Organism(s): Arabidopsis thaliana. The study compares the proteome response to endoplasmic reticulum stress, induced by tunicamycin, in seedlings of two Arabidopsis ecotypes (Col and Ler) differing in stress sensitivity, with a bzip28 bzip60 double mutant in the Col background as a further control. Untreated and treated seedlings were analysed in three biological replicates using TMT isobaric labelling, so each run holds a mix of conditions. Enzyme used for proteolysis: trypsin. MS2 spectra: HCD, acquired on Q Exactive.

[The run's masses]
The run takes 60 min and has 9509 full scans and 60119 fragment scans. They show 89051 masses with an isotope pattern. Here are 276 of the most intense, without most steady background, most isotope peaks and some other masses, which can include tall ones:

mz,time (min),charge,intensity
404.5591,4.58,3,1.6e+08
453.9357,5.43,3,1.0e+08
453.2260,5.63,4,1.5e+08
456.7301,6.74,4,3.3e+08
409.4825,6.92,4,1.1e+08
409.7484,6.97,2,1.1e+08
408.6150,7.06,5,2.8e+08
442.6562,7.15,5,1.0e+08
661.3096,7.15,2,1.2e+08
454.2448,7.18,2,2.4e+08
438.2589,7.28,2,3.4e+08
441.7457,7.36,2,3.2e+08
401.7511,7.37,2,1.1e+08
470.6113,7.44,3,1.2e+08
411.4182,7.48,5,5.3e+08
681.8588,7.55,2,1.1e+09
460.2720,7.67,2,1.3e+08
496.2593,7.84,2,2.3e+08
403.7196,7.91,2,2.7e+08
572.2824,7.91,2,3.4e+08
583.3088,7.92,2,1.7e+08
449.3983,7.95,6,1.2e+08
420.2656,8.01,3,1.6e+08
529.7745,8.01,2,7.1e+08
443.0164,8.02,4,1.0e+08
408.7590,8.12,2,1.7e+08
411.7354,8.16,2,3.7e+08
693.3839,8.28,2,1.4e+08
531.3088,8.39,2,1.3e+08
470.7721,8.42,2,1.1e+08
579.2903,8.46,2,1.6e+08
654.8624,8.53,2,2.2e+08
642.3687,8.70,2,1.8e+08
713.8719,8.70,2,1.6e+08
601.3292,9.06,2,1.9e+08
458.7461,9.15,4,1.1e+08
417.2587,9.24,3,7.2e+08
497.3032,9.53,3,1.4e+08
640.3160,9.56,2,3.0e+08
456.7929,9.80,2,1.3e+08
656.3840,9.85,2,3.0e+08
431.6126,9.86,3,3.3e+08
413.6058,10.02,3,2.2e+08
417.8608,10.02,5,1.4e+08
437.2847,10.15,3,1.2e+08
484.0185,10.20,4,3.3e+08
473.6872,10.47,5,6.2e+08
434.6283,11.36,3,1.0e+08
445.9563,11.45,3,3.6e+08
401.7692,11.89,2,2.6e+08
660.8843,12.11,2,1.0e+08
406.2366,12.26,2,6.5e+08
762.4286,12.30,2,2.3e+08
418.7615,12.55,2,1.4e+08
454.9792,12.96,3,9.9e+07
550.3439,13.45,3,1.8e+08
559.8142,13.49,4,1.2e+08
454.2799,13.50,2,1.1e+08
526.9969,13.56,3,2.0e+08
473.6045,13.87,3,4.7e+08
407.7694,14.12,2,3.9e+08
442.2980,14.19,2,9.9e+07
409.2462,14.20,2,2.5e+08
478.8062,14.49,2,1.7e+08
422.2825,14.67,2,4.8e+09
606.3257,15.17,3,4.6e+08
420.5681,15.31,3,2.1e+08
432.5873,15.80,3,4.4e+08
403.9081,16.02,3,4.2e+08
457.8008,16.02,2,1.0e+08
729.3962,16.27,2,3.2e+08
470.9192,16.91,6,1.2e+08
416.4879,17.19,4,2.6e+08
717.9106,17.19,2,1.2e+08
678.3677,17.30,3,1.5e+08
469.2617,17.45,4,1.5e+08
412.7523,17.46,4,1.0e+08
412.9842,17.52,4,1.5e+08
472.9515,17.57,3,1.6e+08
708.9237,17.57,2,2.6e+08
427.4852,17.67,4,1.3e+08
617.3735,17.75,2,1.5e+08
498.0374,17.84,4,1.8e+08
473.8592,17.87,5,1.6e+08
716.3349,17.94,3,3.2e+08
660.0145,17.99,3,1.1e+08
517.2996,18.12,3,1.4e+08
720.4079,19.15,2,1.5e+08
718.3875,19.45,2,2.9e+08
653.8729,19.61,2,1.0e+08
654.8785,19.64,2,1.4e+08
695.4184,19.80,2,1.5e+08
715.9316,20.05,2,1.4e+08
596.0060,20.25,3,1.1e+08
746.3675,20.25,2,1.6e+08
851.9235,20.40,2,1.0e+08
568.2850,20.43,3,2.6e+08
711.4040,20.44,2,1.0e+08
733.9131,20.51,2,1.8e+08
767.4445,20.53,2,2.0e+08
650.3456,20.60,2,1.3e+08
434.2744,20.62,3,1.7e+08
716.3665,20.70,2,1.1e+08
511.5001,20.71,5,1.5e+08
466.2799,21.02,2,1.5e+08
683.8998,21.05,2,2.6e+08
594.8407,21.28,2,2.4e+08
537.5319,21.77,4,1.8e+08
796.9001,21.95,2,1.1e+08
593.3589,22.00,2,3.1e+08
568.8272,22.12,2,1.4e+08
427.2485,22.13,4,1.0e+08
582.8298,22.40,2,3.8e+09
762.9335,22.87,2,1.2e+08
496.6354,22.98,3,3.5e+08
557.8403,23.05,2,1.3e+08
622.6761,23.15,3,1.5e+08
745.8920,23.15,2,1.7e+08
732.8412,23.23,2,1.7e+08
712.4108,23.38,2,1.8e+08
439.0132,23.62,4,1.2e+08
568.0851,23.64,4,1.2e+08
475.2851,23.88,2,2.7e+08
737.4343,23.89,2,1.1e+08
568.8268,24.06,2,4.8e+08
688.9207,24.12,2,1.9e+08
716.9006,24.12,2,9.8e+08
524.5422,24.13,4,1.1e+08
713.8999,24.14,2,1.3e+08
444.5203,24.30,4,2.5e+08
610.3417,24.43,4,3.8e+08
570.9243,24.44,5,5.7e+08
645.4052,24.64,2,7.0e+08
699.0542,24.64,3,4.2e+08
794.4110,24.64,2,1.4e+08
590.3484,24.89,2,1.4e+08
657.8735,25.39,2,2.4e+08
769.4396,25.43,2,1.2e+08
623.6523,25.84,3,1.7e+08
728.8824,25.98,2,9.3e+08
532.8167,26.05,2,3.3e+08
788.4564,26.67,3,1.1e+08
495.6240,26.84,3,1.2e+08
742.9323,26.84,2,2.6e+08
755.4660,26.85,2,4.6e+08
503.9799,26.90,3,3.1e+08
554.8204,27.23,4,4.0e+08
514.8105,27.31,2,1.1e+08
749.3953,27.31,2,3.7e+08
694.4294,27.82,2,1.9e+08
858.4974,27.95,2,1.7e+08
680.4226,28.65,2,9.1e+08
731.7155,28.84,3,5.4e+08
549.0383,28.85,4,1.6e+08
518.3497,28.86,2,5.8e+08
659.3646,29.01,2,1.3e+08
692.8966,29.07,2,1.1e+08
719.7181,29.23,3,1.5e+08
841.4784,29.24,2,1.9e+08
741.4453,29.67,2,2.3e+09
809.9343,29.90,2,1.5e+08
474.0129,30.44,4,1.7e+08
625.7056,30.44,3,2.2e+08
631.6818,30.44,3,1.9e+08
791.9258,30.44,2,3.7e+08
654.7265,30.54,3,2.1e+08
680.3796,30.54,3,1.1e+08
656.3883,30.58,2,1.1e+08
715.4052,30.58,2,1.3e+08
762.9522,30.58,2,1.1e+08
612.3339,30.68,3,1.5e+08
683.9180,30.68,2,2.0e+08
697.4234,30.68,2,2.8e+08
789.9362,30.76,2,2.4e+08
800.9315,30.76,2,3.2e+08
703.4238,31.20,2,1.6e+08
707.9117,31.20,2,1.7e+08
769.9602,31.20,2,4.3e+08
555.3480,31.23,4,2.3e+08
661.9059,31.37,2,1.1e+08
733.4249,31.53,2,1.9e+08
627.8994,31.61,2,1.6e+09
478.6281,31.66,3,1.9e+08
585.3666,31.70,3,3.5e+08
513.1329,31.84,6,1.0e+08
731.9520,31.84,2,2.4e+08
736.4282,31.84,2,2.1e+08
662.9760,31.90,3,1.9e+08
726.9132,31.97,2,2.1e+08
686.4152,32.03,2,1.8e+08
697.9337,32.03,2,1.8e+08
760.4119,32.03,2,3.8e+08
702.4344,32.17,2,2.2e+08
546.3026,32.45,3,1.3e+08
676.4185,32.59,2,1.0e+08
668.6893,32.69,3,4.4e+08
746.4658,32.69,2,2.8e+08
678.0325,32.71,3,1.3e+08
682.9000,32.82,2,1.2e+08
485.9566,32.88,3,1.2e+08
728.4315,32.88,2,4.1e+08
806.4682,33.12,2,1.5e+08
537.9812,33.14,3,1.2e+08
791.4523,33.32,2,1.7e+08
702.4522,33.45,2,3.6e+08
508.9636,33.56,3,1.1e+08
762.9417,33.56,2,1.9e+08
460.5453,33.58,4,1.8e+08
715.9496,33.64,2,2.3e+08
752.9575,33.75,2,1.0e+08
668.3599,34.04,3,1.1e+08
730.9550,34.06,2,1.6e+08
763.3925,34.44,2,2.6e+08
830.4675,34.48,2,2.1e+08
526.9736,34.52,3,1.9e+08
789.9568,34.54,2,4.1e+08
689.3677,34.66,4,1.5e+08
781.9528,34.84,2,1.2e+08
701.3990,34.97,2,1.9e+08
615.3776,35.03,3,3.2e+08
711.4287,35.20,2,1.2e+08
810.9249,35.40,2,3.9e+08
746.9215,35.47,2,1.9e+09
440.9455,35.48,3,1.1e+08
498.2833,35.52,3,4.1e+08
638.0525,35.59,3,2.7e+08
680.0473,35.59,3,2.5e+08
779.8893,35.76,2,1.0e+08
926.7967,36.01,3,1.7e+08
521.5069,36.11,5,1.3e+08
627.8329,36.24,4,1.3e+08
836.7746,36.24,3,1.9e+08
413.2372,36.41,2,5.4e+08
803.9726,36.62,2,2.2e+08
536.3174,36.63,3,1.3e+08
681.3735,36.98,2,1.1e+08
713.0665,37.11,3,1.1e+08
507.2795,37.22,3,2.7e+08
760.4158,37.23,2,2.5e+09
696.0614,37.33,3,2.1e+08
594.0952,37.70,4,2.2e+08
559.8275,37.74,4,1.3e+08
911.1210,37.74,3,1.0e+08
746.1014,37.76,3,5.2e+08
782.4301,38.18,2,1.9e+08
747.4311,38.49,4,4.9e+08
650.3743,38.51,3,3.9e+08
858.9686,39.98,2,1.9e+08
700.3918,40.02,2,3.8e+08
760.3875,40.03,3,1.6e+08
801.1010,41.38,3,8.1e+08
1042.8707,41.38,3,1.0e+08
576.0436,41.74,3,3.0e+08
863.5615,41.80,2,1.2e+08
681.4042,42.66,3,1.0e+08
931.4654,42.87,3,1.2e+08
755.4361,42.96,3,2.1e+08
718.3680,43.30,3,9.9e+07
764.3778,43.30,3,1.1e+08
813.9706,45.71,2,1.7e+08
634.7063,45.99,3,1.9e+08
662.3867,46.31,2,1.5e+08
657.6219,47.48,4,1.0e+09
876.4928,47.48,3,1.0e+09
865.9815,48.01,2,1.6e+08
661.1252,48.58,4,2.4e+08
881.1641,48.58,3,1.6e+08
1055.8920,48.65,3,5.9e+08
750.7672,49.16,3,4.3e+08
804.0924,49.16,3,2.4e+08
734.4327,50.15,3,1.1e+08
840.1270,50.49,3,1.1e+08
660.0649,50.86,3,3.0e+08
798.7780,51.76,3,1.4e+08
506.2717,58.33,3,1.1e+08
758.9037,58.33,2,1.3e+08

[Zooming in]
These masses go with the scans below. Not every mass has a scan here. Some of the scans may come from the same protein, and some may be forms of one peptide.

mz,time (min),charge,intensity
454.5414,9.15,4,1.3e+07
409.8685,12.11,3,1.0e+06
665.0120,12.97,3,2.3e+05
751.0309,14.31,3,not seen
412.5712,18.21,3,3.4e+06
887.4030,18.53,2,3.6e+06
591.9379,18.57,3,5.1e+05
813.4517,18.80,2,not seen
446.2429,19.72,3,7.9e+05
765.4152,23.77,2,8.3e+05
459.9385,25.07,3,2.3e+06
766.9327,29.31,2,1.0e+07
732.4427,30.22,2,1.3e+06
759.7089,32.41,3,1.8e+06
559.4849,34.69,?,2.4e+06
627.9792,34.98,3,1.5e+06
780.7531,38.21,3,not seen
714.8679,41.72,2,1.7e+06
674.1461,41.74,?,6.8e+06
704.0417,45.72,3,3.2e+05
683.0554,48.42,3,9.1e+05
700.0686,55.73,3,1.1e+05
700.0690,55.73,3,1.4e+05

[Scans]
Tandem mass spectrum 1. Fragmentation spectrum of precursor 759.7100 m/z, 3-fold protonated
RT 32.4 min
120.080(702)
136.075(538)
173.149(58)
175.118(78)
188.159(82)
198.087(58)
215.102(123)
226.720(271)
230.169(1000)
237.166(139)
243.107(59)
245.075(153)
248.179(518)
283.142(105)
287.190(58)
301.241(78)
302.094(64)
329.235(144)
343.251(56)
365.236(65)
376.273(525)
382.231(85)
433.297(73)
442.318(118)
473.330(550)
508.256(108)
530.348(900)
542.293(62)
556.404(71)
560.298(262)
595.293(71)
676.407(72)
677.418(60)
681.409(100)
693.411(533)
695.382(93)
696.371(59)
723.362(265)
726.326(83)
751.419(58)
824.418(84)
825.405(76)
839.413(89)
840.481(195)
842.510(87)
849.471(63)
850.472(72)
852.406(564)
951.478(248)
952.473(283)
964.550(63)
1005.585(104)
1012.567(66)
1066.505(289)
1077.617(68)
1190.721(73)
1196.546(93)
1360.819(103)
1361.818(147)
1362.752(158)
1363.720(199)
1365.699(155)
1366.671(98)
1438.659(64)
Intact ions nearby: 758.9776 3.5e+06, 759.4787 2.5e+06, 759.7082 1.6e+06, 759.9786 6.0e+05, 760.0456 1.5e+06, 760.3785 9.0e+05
Match: [TMT6plex]-GWSYEVDEGGGAFYGPK[TMT6plex] (prob. 0.99)
Assigned peaks:
tag ion	230.169
y3	530.348
F immonium	120.080
b5	852.406
y2	473.330
Y immonium	136.075
y4	693.411
y1	376.273
b7	1066.505
b6+i	952.473
b4	723.362
b3	560.298
b6	951.478
y5	840.481
internal DE	245.075
y2(2+)	237.166
internal VD	215.102
a5	824.418
internal DEG	302.094
b3-H2O	542.293
internal GGGA	243.107
b1	287.190
Another precursor seems to contribute: [TMT6plex]-YDSMLGTFK[TMT6plex], charge 2, m/z 760.41; its peaks: b2 508.256, b3 595.293, y4 681.409, b4 726.326, b5 839.413, y7 1012.567

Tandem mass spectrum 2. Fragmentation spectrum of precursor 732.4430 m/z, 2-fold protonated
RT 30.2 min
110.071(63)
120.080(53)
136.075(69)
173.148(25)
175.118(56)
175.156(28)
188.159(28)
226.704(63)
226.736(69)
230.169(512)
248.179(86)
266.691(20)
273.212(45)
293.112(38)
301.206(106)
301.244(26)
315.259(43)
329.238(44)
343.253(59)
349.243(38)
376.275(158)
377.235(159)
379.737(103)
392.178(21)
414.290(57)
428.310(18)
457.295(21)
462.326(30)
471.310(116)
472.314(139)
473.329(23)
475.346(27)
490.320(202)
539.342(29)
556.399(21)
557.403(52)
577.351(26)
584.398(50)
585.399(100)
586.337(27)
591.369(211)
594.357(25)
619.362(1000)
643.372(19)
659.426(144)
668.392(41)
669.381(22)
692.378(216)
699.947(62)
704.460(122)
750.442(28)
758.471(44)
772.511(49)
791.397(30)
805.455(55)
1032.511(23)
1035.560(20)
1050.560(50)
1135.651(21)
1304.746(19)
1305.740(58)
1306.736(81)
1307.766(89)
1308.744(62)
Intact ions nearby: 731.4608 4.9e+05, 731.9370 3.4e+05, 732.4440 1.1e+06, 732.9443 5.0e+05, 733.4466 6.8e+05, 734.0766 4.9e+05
Match: [TMT6plex]-AIYDIPSVK[TMT6plex] (prob. 0.99)
Assigned peaks:
tag ion	230.169
b4	692.378
y1	376.275
y4	659.426
b1	301.206
Y immonium	136.075
b2	414.290
b5	805.455
y5	772.511
a1	273.212
y2	475.346
b3	577.351

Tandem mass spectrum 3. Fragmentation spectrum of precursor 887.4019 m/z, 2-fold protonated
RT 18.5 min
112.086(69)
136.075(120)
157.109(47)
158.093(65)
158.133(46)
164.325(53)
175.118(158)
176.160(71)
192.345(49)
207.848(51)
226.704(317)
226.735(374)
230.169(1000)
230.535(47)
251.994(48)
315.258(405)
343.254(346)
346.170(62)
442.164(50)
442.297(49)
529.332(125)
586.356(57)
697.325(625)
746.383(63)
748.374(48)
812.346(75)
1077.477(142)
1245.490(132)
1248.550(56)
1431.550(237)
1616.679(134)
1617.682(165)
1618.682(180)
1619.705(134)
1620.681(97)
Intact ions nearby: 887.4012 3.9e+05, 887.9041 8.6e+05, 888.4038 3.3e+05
Match: [TMT6plex]-IWGC[Carbamidomethyl]SEDGNYTSR (prob. 0.99)
Assigned peaks:
tag ion	230.169
y6	697.325
a1	315.258
b1	343.254
y12	1431.550
y1	175.118
b7	1077.477
b2	529.332
Y immonium	136.075
y7	812.346
R-NH3 immonium	112.086
y1-NH3	158.093
b4	746.383
y3-NH3	346.170
b3	586.356
b9	1248.550
y1-H2O	157.109

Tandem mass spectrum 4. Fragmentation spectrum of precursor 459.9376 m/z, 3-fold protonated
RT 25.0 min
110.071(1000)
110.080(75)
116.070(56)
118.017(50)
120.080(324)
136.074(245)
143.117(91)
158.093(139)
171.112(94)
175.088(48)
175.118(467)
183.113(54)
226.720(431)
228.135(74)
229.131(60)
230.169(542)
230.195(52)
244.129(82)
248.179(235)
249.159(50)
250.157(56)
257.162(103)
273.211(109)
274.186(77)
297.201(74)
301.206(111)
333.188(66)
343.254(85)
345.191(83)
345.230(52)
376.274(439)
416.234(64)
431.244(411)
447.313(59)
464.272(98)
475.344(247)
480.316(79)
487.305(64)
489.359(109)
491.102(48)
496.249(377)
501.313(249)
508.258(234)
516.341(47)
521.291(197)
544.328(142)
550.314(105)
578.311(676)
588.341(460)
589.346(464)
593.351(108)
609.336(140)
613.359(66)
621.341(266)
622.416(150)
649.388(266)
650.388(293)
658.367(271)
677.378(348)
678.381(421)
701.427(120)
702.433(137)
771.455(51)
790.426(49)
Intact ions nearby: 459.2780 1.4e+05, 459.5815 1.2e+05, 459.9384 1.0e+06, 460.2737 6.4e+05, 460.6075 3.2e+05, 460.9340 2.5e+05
Match: [TMT6plex]-AYGGVLSGVAVR (prob. 0.99)
Assigned peaks:
b4	578.311
tag ion	230.169
y1	175.118
y6	588.341
b5	677.378
a5	649.388
y5	501.313
Y immonium	136.074
b3	521.291
y1-NH3	158.093
y7	701.427
b1	301.206
a1	273.211
a4	550.314
y2-NH3	257.162
b2	464.272
internal SGV	244.129
y2	274.186
internal GVA	228.135

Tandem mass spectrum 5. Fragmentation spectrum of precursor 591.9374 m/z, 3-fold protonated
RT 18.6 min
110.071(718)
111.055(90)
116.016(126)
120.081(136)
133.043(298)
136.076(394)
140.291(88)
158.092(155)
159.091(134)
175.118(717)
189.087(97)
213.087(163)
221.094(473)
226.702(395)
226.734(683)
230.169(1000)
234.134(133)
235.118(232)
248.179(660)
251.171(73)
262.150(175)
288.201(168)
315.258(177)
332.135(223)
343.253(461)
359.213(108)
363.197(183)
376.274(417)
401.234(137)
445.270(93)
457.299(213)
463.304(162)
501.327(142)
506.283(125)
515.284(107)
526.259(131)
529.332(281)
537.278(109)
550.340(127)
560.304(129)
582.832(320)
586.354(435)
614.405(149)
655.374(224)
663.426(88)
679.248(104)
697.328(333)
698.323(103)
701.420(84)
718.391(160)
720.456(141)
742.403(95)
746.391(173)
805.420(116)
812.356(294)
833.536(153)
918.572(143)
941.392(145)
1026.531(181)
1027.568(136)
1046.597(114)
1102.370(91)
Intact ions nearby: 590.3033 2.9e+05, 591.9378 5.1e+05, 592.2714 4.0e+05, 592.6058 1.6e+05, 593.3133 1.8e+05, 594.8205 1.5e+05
The same neutral mass as scan 3, at another charge and at about the same time. Shared peaks include scan 3's b1, b2, b3, b4, y1, y6 and y7.
Match: [TMT6plex]-IWGC[Carbamidomethyl]SEDGNYTSR (prob. 0.99)
Assigned peaks:
tag ion	230.169
y1	175.118
b1	343.253
b3	586.354
Y immonium	136.076
y6	697.328
C(cam) immonium	133.043
y7	812.356
b2	529.332
y3	363.197
a1	315.258
y2	262.150
b4	746.391
a4	718.391
y1-NH3	158.092
y8	941.392
W immonium	159.091
y4	526.259
y6+i	698.323

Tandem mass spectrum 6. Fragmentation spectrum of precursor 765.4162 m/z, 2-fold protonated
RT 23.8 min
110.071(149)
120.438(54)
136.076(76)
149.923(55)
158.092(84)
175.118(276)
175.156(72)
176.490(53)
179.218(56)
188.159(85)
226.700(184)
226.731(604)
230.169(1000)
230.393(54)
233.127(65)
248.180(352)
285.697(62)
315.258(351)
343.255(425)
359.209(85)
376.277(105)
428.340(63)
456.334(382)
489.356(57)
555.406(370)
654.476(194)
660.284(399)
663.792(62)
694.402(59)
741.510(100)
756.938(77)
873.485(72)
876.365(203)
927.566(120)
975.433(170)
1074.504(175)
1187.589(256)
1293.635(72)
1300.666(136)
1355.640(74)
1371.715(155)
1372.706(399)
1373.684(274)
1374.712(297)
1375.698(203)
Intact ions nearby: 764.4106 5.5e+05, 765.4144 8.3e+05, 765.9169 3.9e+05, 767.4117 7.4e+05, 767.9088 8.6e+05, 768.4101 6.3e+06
Match: [TMT6plex]-LLVVSEGPNGC[Carbamidomethyl]R (prob. 0.99)
Assigned peaks:
tag ion	230.169
b1	343.255
y6	660.284
b2	456.334
b3	555.406
a1	315.258
y1	175.118
y11	1187.589
y8	876.365
b4	654.476
y10	1074.504
y9	975.433
b7	927.566
b5	741.510
y1-NH3	158.092
a2	428.340

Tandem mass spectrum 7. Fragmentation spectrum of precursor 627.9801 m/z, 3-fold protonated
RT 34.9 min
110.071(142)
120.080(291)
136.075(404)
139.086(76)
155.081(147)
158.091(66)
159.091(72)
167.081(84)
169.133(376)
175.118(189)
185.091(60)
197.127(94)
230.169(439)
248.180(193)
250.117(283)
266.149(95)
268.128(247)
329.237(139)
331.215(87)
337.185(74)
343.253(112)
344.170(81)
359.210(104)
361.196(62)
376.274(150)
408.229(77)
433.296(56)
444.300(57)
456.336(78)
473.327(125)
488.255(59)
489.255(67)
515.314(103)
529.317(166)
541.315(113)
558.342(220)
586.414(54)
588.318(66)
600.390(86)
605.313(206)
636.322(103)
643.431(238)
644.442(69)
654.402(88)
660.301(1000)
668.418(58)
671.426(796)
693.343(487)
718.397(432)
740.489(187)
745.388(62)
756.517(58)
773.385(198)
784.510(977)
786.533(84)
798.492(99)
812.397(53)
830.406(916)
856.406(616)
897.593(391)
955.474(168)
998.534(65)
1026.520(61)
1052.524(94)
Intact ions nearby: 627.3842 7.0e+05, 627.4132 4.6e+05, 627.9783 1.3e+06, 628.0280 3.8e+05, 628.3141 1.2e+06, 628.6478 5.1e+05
Match: [TMT6plex]-EEGDLGPVYGFQWR (prob. 0.99)
Assigned peaks:
b4	660.301
b6	830.406
y6	856.406
y5	693.343
tag ion	230.169
Y immonium	136.075
internal PV-CO	169.133
F immonium	120.080
b5	773.385
y1	175.118
y7	955.474
internal GP	155.081
b1	359.210
y4	636.322
internal PV	197.127
y8	1052.524
a1	331.215
y2-NH3	344.170
W immonium	159.091
y3	489.255
y1-NH3	158.091
a8	998.534
a5	745.388
y2	361.196
b8	1026.520
b2	488.255
b6-H2O	812.397

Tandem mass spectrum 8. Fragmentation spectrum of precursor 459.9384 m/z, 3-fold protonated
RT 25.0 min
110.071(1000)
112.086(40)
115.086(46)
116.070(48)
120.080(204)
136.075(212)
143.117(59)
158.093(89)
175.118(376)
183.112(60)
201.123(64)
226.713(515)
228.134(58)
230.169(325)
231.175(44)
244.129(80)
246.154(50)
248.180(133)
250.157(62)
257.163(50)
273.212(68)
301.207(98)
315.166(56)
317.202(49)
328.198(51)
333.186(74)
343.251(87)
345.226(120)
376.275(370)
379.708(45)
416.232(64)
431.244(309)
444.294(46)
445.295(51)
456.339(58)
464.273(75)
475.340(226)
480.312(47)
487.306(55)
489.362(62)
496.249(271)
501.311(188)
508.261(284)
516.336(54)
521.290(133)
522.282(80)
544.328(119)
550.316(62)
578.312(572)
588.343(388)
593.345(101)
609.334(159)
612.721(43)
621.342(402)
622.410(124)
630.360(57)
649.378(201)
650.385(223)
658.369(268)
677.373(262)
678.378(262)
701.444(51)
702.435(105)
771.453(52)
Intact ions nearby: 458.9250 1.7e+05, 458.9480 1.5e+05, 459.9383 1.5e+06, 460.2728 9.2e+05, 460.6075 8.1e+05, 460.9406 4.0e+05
The same precursor as scan 4 and at about the same time. Shared peaks include that scan's b2, b3, b4, b5, y1, y5, y6 and y7.
Match: [TMT6plex]-AYGGVLSGVAVR (prob. 0.99)
Assigned peaks:
b4	578.312
y6	588.343
y1	175.118
tag ion	230.169
b5	677.373
Y immonium	136.075
a5	649.378
y5	501.311
b3	521.290
y3	345.226
b1	301.207
y1-NH3	158.093
internal SGV	244.129
b2	464.273
a1	273.212
a4	550.316
internal GVA	228.134
internal SGVA	315.166
y7	701.444
y3-NH3	328.198
y2-NH3	257.163
y4	444.294
tag ion+i	231.175
R-NH3 immonium	112.086

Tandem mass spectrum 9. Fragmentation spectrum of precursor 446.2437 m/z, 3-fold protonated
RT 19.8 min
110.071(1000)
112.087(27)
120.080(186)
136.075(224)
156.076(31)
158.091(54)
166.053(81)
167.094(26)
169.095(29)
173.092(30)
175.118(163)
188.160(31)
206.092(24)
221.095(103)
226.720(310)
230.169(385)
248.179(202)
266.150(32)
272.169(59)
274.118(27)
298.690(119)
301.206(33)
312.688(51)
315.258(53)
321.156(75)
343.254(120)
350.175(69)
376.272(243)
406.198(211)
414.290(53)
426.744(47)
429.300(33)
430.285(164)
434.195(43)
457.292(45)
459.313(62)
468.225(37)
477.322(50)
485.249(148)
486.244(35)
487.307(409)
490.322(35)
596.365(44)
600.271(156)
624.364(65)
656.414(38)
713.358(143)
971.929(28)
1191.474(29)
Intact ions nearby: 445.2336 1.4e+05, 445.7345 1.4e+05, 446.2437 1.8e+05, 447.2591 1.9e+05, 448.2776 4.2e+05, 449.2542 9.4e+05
Match: [TMT6plex]-ISGHLDFYR (prob. 0.99)
Assigned peaks:
H immonium	110.071
b3	487.307
tag ion	230.169
Y immonium	136.075
F immonium	120.080
b2	430.285
y1	175.118
y4	600.271
y3	485.249
y5	713.358
b1	343.254
y2-NH3	321.156
b4	624.364
a3	459.313
y1-NH3	158.091
a1	315.258
b4(2+)	312.688
b6(2+)	426.744
a4	596.365
y3-NH3	468.225
y3+i	486.244
R-NH3 immonium	112.087

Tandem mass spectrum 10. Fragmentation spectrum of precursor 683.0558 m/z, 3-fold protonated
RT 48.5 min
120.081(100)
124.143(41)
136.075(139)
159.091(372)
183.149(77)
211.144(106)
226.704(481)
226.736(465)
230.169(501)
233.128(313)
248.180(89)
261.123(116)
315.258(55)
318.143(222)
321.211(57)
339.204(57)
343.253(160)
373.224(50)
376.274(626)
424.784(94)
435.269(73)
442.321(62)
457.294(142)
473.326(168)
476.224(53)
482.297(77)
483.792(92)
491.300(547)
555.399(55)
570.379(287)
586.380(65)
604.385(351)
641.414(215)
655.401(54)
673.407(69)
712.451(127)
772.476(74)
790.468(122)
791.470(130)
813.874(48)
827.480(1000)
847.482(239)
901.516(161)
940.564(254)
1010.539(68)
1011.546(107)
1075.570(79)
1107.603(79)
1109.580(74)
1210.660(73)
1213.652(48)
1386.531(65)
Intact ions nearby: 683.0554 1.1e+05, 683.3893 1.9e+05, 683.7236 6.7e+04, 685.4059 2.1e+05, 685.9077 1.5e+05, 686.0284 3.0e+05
Match: [TMT6plex]-IGGIAADLPYGWIDK[TMT6plex] (prob. 0.99)
Assigned peaks:
b7	827.480
y1	376.274
y2	491.300
tag ion	230.169
W immonium	159.091
y3	604.385
internal PY-CO	233.128
b4	570.379
b8	940.564
y5	847.482
internal PYG	318.143
b5	641.414
b1	343.253
b3	457.294
Y immonium	136.075
b6	712.451
y4	790.468
internal PY	261.123
internal LP	211.144
y7	1107.603
internal LP-CO	183.149
y6	1010.539
y3-H2O	586.380
a1	315.258

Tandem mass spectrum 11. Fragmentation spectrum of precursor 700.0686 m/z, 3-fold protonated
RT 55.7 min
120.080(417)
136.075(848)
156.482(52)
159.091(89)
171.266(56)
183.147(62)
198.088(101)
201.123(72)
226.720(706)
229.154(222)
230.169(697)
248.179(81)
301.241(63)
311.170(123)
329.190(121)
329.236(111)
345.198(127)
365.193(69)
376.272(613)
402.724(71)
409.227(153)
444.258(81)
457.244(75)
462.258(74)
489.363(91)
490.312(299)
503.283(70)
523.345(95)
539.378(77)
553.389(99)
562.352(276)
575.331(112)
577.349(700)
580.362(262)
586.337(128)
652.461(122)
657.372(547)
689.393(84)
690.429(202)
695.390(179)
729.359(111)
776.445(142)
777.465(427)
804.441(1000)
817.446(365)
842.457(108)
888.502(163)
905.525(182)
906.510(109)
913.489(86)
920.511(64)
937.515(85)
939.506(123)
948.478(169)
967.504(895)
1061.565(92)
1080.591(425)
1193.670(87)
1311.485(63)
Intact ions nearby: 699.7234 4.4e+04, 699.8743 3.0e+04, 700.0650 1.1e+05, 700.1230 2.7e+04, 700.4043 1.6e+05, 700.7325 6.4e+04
Match: [TMT6plex]-VQEAFYIIQSLSNK[TMT6plex] (prob. 0.99)
Assigned peaks:
b5	804.441
b6	967.504
Y immonium	136.075
y3	577.349
tag ion	230.169
y1	376.272
b4	657.372
y5	777.465
b7	1080.591
F immonium	120.080
y2	490.312
y4	690.429
y6	905.525
y6-NH3	888.502
a5	776.445
b3	586.337
a6	939.506
b1	329.236
b8	1193.670
y6-H2O(2+)	444.258
internal SL	201.123
a1	301.241

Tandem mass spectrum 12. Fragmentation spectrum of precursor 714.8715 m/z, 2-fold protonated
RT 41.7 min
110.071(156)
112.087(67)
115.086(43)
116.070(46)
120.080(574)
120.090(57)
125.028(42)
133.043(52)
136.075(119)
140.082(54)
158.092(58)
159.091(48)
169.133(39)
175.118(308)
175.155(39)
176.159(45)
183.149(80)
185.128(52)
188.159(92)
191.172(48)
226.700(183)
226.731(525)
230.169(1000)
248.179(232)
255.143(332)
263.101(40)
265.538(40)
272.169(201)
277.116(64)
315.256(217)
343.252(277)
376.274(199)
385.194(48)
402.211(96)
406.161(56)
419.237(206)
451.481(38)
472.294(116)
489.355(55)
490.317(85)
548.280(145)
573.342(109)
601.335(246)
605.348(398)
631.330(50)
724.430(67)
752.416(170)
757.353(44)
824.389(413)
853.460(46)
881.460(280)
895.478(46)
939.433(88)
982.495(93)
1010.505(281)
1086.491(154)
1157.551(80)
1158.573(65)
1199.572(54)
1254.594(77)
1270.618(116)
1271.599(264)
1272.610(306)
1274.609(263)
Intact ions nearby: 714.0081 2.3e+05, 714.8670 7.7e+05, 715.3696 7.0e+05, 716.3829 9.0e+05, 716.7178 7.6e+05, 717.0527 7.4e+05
Match: [TMT6plex]-IFDFEEFPR (prob. 0.99)
Assigned peaks:
tag ion	230.169
F immonium	120.080
y6	824.389
b3	605.348
y2-NH3	255.143
y1	175.118
b6	1010.505
b5	881.460
b1	343.252
a1	315.256
y3	419.237
y2	272.169
b4	752.416
y8	1086.491
y4	548.280
y3-NH3	402.211
a6	982.495
y7	939.433
b2	490.317
b7	1157.551
b8	1254.594
R-NH3 immonium	112.087
b7+i	1158.573
internal FE	277.116
y1-NH3	158.092
internal FEE	406.161
a5	853.460
internal FD	263.101

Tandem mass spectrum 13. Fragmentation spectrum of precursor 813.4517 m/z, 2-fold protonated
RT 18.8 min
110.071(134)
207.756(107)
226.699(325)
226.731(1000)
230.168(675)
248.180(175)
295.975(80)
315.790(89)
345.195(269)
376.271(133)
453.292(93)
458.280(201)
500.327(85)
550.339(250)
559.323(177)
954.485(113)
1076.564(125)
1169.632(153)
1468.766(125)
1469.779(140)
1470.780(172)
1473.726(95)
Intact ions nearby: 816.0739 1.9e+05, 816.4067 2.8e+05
Match: [TMT6plex]-DITLTTSDSSK[TMT6plex] (prob. 0.99)
Assigned peaks:
tag ion	230.168
b1	345.195
y3	550.339
b2	458.280
b3	559.323
y1	376.271
b8	1076.564
y7	954.485

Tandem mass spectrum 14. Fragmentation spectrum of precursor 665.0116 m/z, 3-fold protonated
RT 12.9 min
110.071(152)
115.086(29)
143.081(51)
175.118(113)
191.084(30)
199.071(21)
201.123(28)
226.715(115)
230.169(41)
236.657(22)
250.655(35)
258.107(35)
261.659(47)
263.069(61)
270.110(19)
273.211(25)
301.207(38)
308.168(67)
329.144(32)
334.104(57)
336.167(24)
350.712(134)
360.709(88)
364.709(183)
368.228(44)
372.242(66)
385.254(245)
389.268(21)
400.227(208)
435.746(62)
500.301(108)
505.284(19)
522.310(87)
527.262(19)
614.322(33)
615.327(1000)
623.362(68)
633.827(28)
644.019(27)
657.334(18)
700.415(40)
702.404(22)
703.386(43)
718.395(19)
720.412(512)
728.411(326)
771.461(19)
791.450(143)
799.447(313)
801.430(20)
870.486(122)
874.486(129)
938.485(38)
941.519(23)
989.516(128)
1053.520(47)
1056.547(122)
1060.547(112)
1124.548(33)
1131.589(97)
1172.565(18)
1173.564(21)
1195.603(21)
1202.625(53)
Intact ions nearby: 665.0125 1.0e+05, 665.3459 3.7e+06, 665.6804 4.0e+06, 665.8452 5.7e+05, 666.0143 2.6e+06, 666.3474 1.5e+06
Match: [TMT6plex]-GNTFAAFQLLYEMTR selected as M+2 (prob. 0.35)
Assigned peaks:
b5	720.412
b6	791.450
y1	175.118
y8	1053.520
b5-NH3	703.386
tag ion	230.169
b7	938.485
b5-H2O	702.404
y8(2+)	527.262

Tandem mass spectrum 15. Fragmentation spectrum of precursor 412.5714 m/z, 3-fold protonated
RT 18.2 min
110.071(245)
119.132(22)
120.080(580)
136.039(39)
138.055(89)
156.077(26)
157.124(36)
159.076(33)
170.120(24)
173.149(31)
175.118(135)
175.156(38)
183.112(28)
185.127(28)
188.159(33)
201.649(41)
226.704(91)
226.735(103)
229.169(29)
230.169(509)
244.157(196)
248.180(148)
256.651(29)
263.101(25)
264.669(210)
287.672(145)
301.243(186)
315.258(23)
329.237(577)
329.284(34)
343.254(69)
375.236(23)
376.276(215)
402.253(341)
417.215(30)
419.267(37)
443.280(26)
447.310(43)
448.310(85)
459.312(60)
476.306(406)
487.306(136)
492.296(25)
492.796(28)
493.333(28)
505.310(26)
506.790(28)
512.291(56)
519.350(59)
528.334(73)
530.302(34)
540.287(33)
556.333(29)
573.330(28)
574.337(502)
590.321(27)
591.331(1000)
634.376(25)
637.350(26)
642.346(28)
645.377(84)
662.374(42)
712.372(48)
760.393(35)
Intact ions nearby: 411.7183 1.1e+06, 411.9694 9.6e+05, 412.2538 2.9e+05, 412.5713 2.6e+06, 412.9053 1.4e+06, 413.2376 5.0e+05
Match: [TMT6plex]-VFDADT[Dehydrated]K[TMT6plex] (prob. 0.80); alternatively [TMT6plex]-VFDAD[Dehydrated]TK[TMT6plex] (prob. 0.10)
The site of the modification is ambiguous.
Assigned peaks (first sequence):
b3	591.331
F immonium	120.080
b1	329.237
tag ion	230.169
y3	574.337
b2	476.306
y1	376.276
a1	301.243
y3(2+)	287.672
a2	448.310
y4	645.377
y2	459.312
b4	662.374
y5	760.393
y3-H2O	556.333
b3-H2O	573.330
a4	634.376
internal FD	263.101

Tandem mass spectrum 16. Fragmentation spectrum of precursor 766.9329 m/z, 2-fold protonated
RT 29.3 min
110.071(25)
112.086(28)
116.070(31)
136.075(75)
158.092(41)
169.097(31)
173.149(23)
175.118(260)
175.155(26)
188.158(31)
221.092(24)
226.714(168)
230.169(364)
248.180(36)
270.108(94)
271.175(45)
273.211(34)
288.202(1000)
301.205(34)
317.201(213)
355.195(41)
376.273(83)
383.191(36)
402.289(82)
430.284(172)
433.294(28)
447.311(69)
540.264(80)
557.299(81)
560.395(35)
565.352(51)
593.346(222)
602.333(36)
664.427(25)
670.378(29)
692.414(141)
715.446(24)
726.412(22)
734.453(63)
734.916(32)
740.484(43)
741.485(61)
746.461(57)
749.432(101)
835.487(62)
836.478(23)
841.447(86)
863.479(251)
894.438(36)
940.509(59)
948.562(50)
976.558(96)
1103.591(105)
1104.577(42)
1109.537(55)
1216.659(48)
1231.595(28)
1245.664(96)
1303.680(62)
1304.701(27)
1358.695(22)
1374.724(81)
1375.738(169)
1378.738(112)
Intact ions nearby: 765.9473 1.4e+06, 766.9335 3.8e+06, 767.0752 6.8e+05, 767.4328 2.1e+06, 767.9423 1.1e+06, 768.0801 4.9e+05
Match: [TMT6plex]-SIYVGNLPGDIR (prob. 0.99)
Assigned peaks:
y2	288.202
tag ion	230.169
y1	175.118
b6	863.479
b3	593.346
b1	317.201
b2	430.284
b4	692.414
y10	1103.591
b5	749.432
b7	976.558
b10	1245.664
internal PGD	270.108
y8	841.447
a2	402.289
y5	557.299
Y immonium	136.075
a6	835.487
y9	940.509
a3	565.352
a7	948.562
y11	1216.659
y2-NH3	271.175
y10+i	1104.577
y1-NH3	158.092
internal LPGD	383.191
y6	670.378
R-NH3 immonium	112.086
a4	664.427
a6+i	836.478

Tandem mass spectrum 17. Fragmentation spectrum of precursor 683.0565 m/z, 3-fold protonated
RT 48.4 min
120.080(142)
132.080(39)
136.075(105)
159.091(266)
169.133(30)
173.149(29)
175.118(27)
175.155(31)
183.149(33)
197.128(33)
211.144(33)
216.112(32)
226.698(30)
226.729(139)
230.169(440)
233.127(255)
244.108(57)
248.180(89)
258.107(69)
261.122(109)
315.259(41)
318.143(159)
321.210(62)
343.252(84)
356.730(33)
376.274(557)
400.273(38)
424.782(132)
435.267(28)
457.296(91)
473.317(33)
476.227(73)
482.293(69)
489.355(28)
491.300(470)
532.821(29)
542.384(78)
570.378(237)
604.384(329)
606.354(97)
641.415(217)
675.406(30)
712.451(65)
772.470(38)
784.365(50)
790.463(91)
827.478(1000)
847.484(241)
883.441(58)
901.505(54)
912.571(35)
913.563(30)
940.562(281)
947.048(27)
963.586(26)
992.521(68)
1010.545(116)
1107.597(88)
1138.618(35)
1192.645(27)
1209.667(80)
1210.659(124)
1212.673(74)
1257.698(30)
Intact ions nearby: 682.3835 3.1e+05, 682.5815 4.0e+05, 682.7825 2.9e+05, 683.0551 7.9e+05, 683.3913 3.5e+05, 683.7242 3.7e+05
Same precursor as scan 10 and at about the same time. The peaks in common include that scan's b8, y1, y2, y3, y4, y5, y6 and y7.
Match: [TMT6plex]-IGGIAADLPYGWIDK[TMT6plex] (prob. 0.99)
Assigned peaks:
b7	827.478
y1	376.274
y2	491.300
tag ion	230.169
y3	604.384
b8	940.562
W immonium	159.091
internal PY-CO	233.127
y5	847.484
b4	570.378
b5	641.415
internal PYG	318.143
y6	1010.545
internal PY	261.122
Y immonium	136.075
b3	457.296
y4	790.463
y7	1107.597
b1	343.252
a4	542.384
internal AAD	258.107
b6	712.451
internal GW	244.108
a1	315.259
b2	400.273
a8	912.571
internal LP	211.144
internal LP-CO	183.149
internal GW-CO	216.112
a8+i	913.563
b11	1257.698

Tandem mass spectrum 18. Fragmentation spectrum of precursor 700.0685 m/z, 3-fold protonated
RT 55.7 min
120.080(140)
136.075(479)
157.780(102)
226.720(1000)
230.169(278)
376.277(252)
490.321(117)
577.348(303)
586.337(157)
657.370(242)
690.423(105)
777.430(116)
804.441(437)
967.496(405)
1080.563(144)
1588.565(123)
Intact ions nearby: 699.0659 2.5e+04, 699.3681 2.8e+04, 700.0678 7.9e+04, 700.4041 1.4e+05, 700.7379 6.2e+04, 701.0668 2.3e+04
The same precursor as scan 11 and at about the same time. The peaks in common include scan 11's b3, b4, b5, b6, y1, y2, y3 and y4.
Match: [TMT6plex]-VQEAFYIIQSLSNK[TMT6plex] (prob. 0.99)
Assigned peaks:
Y immonium	136.075
b5	804.441
b6	967.496
y3	577.348
tag ion	230.169
y1	376.277
b4	657.370
b3	586.337
b7	1080.563
F immonium	120.080
y2	490.321
y4	690.423

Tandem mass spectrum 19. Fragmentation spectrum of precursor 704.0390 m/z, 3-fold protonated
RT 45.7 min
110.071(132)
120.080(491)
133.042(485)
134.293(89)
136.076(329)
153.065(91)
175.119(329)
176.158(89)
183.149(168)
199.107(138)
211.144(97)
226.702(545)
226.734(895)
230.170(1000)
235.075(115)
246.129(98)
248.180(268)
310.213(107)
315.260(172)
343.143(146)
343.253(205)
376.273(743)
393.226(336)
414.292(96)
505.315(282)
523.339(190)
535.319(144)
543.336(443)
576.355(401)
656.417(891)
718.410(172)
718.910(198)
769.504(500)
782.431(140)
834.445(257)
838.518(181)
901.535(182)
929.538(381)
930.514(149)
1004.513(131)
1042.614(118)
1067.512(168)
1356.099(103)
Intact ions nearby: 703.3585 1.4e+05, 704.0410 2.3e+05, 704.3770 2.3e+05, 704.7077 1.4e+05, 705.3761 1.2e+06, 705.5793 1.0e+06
Match: [TMT6plex]-LAELLC[Carbamidomethyl]LSM[Oxidation]EEAEK[TMT6plex] (prob. 0.99)
Assigned peaks:
tag ion	230.170
b4	656.417
y1	376.273
b5	769.504
C(cam) immonium	133.042
b3	543.336
y3	576.355
b6	929.538
y2	505.315
y5	834.445
b1	343.253
a6	901.535
a1	315.260
y7-CH4SO	1004.513
b7	1042.614
b2	414.292

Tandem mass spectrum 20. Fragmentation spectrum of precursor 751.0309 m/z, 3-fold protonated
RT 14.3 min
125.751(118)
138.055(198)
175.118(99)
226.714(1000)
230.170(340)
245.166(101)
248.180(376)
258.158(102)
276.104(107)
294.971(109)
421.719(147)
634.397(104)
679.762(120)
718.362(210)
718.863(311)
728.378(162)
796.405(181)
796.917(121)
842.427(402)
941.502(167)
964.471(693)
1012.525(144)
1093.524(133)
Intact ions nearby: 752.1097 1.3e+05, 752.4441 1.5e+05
Match: [TMT6plex]-QQNQGGVAM[Oxidation]GAPAFQGGMTR (prob. 0.90)
Assigned peaks:
y9	964.471
b6	842.427
tag ion	230.170
y7	796.405
b7	941.502
b4	728.378
b8	1012.525
internal AM[Oxidation]G	276.104
y2-H2O	258.158
y1	175.118

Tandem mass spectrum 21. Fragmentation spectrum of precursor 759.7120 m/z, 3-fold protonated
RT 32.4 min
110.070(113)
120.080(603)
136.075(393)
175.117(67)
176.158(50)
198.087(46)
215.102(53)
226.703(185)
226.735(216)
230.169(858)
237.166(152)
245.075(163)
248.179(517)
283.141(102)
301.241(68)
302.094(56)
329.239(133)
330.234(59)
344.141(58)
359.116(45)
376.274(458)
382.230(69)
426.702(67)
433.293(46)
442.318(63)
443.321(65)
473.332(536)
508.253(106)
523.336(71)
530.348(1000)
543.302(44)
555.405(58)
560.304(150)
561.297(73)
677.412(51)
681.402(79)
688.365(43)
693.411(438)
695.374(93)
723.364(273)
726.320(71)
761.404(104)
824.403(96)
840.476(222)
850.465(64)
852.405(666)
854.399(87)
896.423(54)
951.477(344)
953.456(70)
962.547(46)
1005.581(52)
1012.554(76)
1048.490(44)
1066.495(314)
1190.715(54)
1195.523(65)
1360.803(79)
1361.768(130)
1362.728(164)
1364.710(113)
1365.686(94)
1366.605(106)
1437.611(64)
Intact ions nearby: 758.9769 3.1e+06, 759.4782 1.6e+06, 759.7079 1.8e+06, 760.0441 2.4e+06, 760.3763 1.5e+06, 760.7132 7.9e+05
The same precursor as scan 1 and at about the same time. The peaks in common include scan 1's b6, b7, y1, y2, y2(2+), y3, y4 and y5.
Match: [TMT6plex]-GWSYEVDEGGGAFYGPK[TMT6plex] (prob. 0.99)
Assigned peaks:
y3	530.348
tag ion	230.169
b5	852.405
F immonium	120.080
y2	473.332
y1	376.274
y4	693.411
Y immonium	136.075
b6	951.477
b7	1066.495
b4	723.364
y5	840.476
internal DE	245.075
y2(2+)	237.166
b3	560.304
b11	1366.605
a5	824.403
a4	695.374
internal EVD	344.141
internal DEG	302.094
internal VD	215.102
internal DEGG	359.116
b7-H2O	1048.490
Another precursor seems to contribute: [TMT6plex]-YDSMLGTFK[TMT6plex], charge 2, m/z 760.41; its peaks: b2 508.253, y2 523.336, y4 681.402, b4 726.320, b6 896.423, y7 1012.554

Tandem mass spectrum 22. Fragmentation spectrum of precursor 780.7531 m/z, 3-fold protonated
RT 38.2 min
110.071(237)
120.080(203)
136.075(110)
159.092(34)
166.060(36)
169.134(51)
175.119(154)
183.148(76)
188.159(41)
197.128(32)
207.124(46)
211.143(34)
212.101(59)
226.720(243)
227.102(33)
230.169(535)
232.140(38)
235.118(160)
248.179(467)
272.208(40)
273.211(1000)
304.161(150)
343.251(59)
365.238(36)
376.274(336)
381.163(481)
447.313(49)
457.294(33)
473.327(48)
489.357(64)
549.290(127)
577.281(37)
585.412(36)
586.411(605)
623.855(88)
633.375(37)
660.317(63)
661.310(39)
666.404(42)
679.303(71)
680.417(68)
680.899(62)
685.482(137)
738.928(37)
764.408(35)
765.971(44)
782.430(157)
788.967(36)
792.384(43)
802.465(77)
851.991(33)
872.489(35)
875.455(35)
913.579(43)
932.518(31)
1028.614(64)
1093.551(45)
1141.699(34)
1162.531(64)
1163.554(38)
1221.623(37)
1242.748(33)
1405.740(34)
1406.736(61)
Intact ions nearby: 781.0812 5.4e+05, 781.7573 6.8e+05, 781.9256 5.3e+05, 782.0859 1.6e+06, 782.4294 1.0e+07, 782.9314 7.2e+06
Match: [TMT6plex]-C[Trioxidation]PVTGEPHTLDDIVPIK[TMT6plex] (prob. 0.90)
Assigned peaks:
y3	586.411
tag ion	230.169
b1	381.163
y1	376.274
H immonium	110.071
y4	685.482
a3	549.290
internal PHTLDD	679.303
y2	489.357
y7	1028.614
b4-H2O	660.317
y6	913.579
b4-H2O+i	661.310
b3	577.281
y11(2+)	738.928
y8	1141.699
y9	1242.748
y6(2+)	457.294

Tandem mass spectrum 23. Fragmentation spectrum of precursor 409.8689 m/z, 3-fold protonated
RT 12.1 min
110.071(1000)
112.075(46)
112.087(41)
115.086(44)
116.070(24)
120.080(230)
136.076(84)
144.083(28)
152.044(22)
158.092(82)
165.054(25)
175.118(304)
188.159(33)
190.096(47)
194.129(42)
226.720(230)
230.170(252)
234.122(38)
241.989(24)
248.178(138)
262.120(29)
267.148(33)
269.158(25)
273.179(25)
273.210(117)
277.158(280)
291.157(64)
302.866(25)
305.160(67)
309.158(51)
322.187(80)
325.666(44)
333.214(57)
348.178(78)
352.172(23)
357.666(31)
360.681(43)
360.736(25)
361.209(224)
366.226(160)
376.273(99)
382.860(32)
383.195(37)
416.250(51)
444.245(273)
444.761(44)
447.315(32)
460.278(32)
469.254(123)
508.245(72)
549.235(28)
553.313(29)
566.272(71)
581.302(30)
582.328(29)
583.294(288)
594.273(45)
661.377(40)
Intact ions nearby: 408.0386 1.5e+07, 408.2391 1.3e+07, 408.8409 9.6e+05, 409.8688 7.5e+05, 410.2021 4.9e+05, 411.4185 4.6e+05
Match: [TMT6plex]-MM[Oxidation]HNFFR (prob. 0.90); alternatively [TMT6plex]-M[Oxidation]MHNFFR (prob. 0.10)
The site of the modification is ambiguous.
Assigned peaks (first sequence):
H immonium	110.071
y1	175.118
y4	583.294
b2-CH4SO	444.245
tag ion	230.170
F immonium	120.080
b1	361.209
y3	469.254
y1-NH3	158.092
y2	322.187
b2	508.245
y4-NH3	566.272
y2-NH3	305.160
a1	333.214
y5(2+)	360.681
R-NH3 immonium	112.087
internal NF-CO	234.122
b3-CH4SO	581.302
internal NF	262.120
y5-NH3(2+)	352.172

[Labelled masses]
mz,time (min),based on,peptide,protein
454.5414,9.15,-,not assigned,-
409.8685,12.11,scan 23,[TMT6plex]-MM[Oxidation]HNFFR (site uncertain),ndhH
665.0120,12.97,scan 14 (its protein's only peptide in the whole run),[TMT6plex]-GNTFAAFQLLYEMTR selected as M+2 (only a guess),"At1g79080, if the peptide is right (rests on one peptide)"
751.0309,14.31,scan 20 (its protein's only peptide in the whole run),[TMT6plex]-QQNQGGVAM[Oxidation]GAPAFQGGMTR,PCR1 (rests on one peptide)
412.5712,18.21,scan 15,[TMT6plex]-VFDADT[Dehydrated]K[TMT6plex] (site uncertain),RPN5A
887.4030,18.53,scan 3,[TMT6plex]-IWGC[Carbamidomethyl]SEDGNYTSR,Pre-mRNA-processing factor 19 (A0A178W396)
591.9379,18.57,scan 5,[TMT6plex]-IWGC[Carbamidomethyl]SEDGNYTSR,Pre-mRNA-processing factor 19 (A0A178W396)
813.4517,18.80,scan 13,[TMT6plex]-DITLTTSDSSK[TMT6plex],THY-1
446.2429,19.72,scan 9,[TMT6plex]-ISGHLDFYR,EMB2761
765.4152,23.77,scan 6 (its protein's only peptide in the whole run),[TMT6plex]-LLVVSEGPNGC[Carbamidomethyl]R,At5g51830 (rests on one peptide)
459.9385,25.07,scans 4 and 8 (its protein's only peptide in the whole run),[TMT6plex]-AYGGVLSGVAVR,RPL34C (rests on one peptide)
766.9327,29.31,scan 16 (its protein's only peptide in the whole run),[TMT6plex]-SIYVGNLPGDIR,SR34A (rests on one peptide)
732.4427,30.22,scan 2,[TMT6plex]-AIYDIPSVK[TMT6plex],RPN5A (or a close relative)
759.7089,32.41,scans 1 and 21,[TMT6plex]-GWSYEVDEGGGAFYGPK[TMT6plex],EMB2761
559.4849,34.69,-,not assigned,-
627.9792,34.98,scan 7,[TMT6plex]-EEGDLGPVYGFQWR,THY-1 (or a close relative)
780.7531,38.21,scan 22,[TMT6plex]-C[Trioxidation]PVTGEPHTLDDIVPIK[TMT6plex],Pre-mRNA-processing factor 19 (A0A178W396)
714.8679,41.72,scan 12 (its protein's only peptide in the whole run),[TMT6plex]-IFDFEEFPR,EER5 (rests on one peptide)
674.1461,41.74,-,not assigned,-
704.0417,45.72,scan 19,[TMT6plex]-LAELLC[Carbamidomethyl]LSM[Oxidation]EEAEK[TMT6plex],RPN5A
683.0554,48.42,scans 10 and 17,[TMT6plex]-IGGIAADLPYGWIDK[TMT6plex],ndhH
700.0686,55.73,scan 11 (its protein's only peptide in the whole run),[TMT6plex]-VQEAFYIIQSLSNK[TMT6plex],At1g79080 (rests on one peptide)
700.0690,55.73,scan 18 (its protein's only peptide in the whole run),[TMT6plex]-VQEAFYIIQSLSNK[TMT6plex],At1g79080 (rests on one peptide)

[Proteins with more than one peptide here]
- Scans 1, 9 and 21: 2 peptides of Threonine--tRNA ligase, chloroplastic/mitochondrial 2 (EMB2761, F4IFC5). These scans cover residues 318-326 and 462-478 of its 650 residues.
- Scans 2, 15 and 19: 3 peptides of 26S proteasome non-ATPase regulatory subunit 12 homolog A (RPN5A, Q9FIB6). These scans cover residues 180-186, 239-247 and 361-374 of its 442 residues. 1 of the peptides could also come from a close relative.
- Scans 3, 5 and 22: 2 peptides of Pre-mRNA-processing factor 19 (AXX17_At1g03790, A0A178W396). These scans cover residues 38-54 and 290-302 of its 523 residues.
- Scans 7 and 13: 2 peptides of Bifunctional dihydrofolate reductase-thymidylate synthase 1 (THY-1, Q05762). These scans cover residues 53-63 and 333-346 of its 519 residues. 1 of the peptides could also come from a close relative.
- Scans 10, 17 and 23: 2 peptides of NAD(P)H-quinone oxidoreductase subunit H, chloroplastic (ndhH, P56753). These scans cover residues 153-174 of its 393 residues.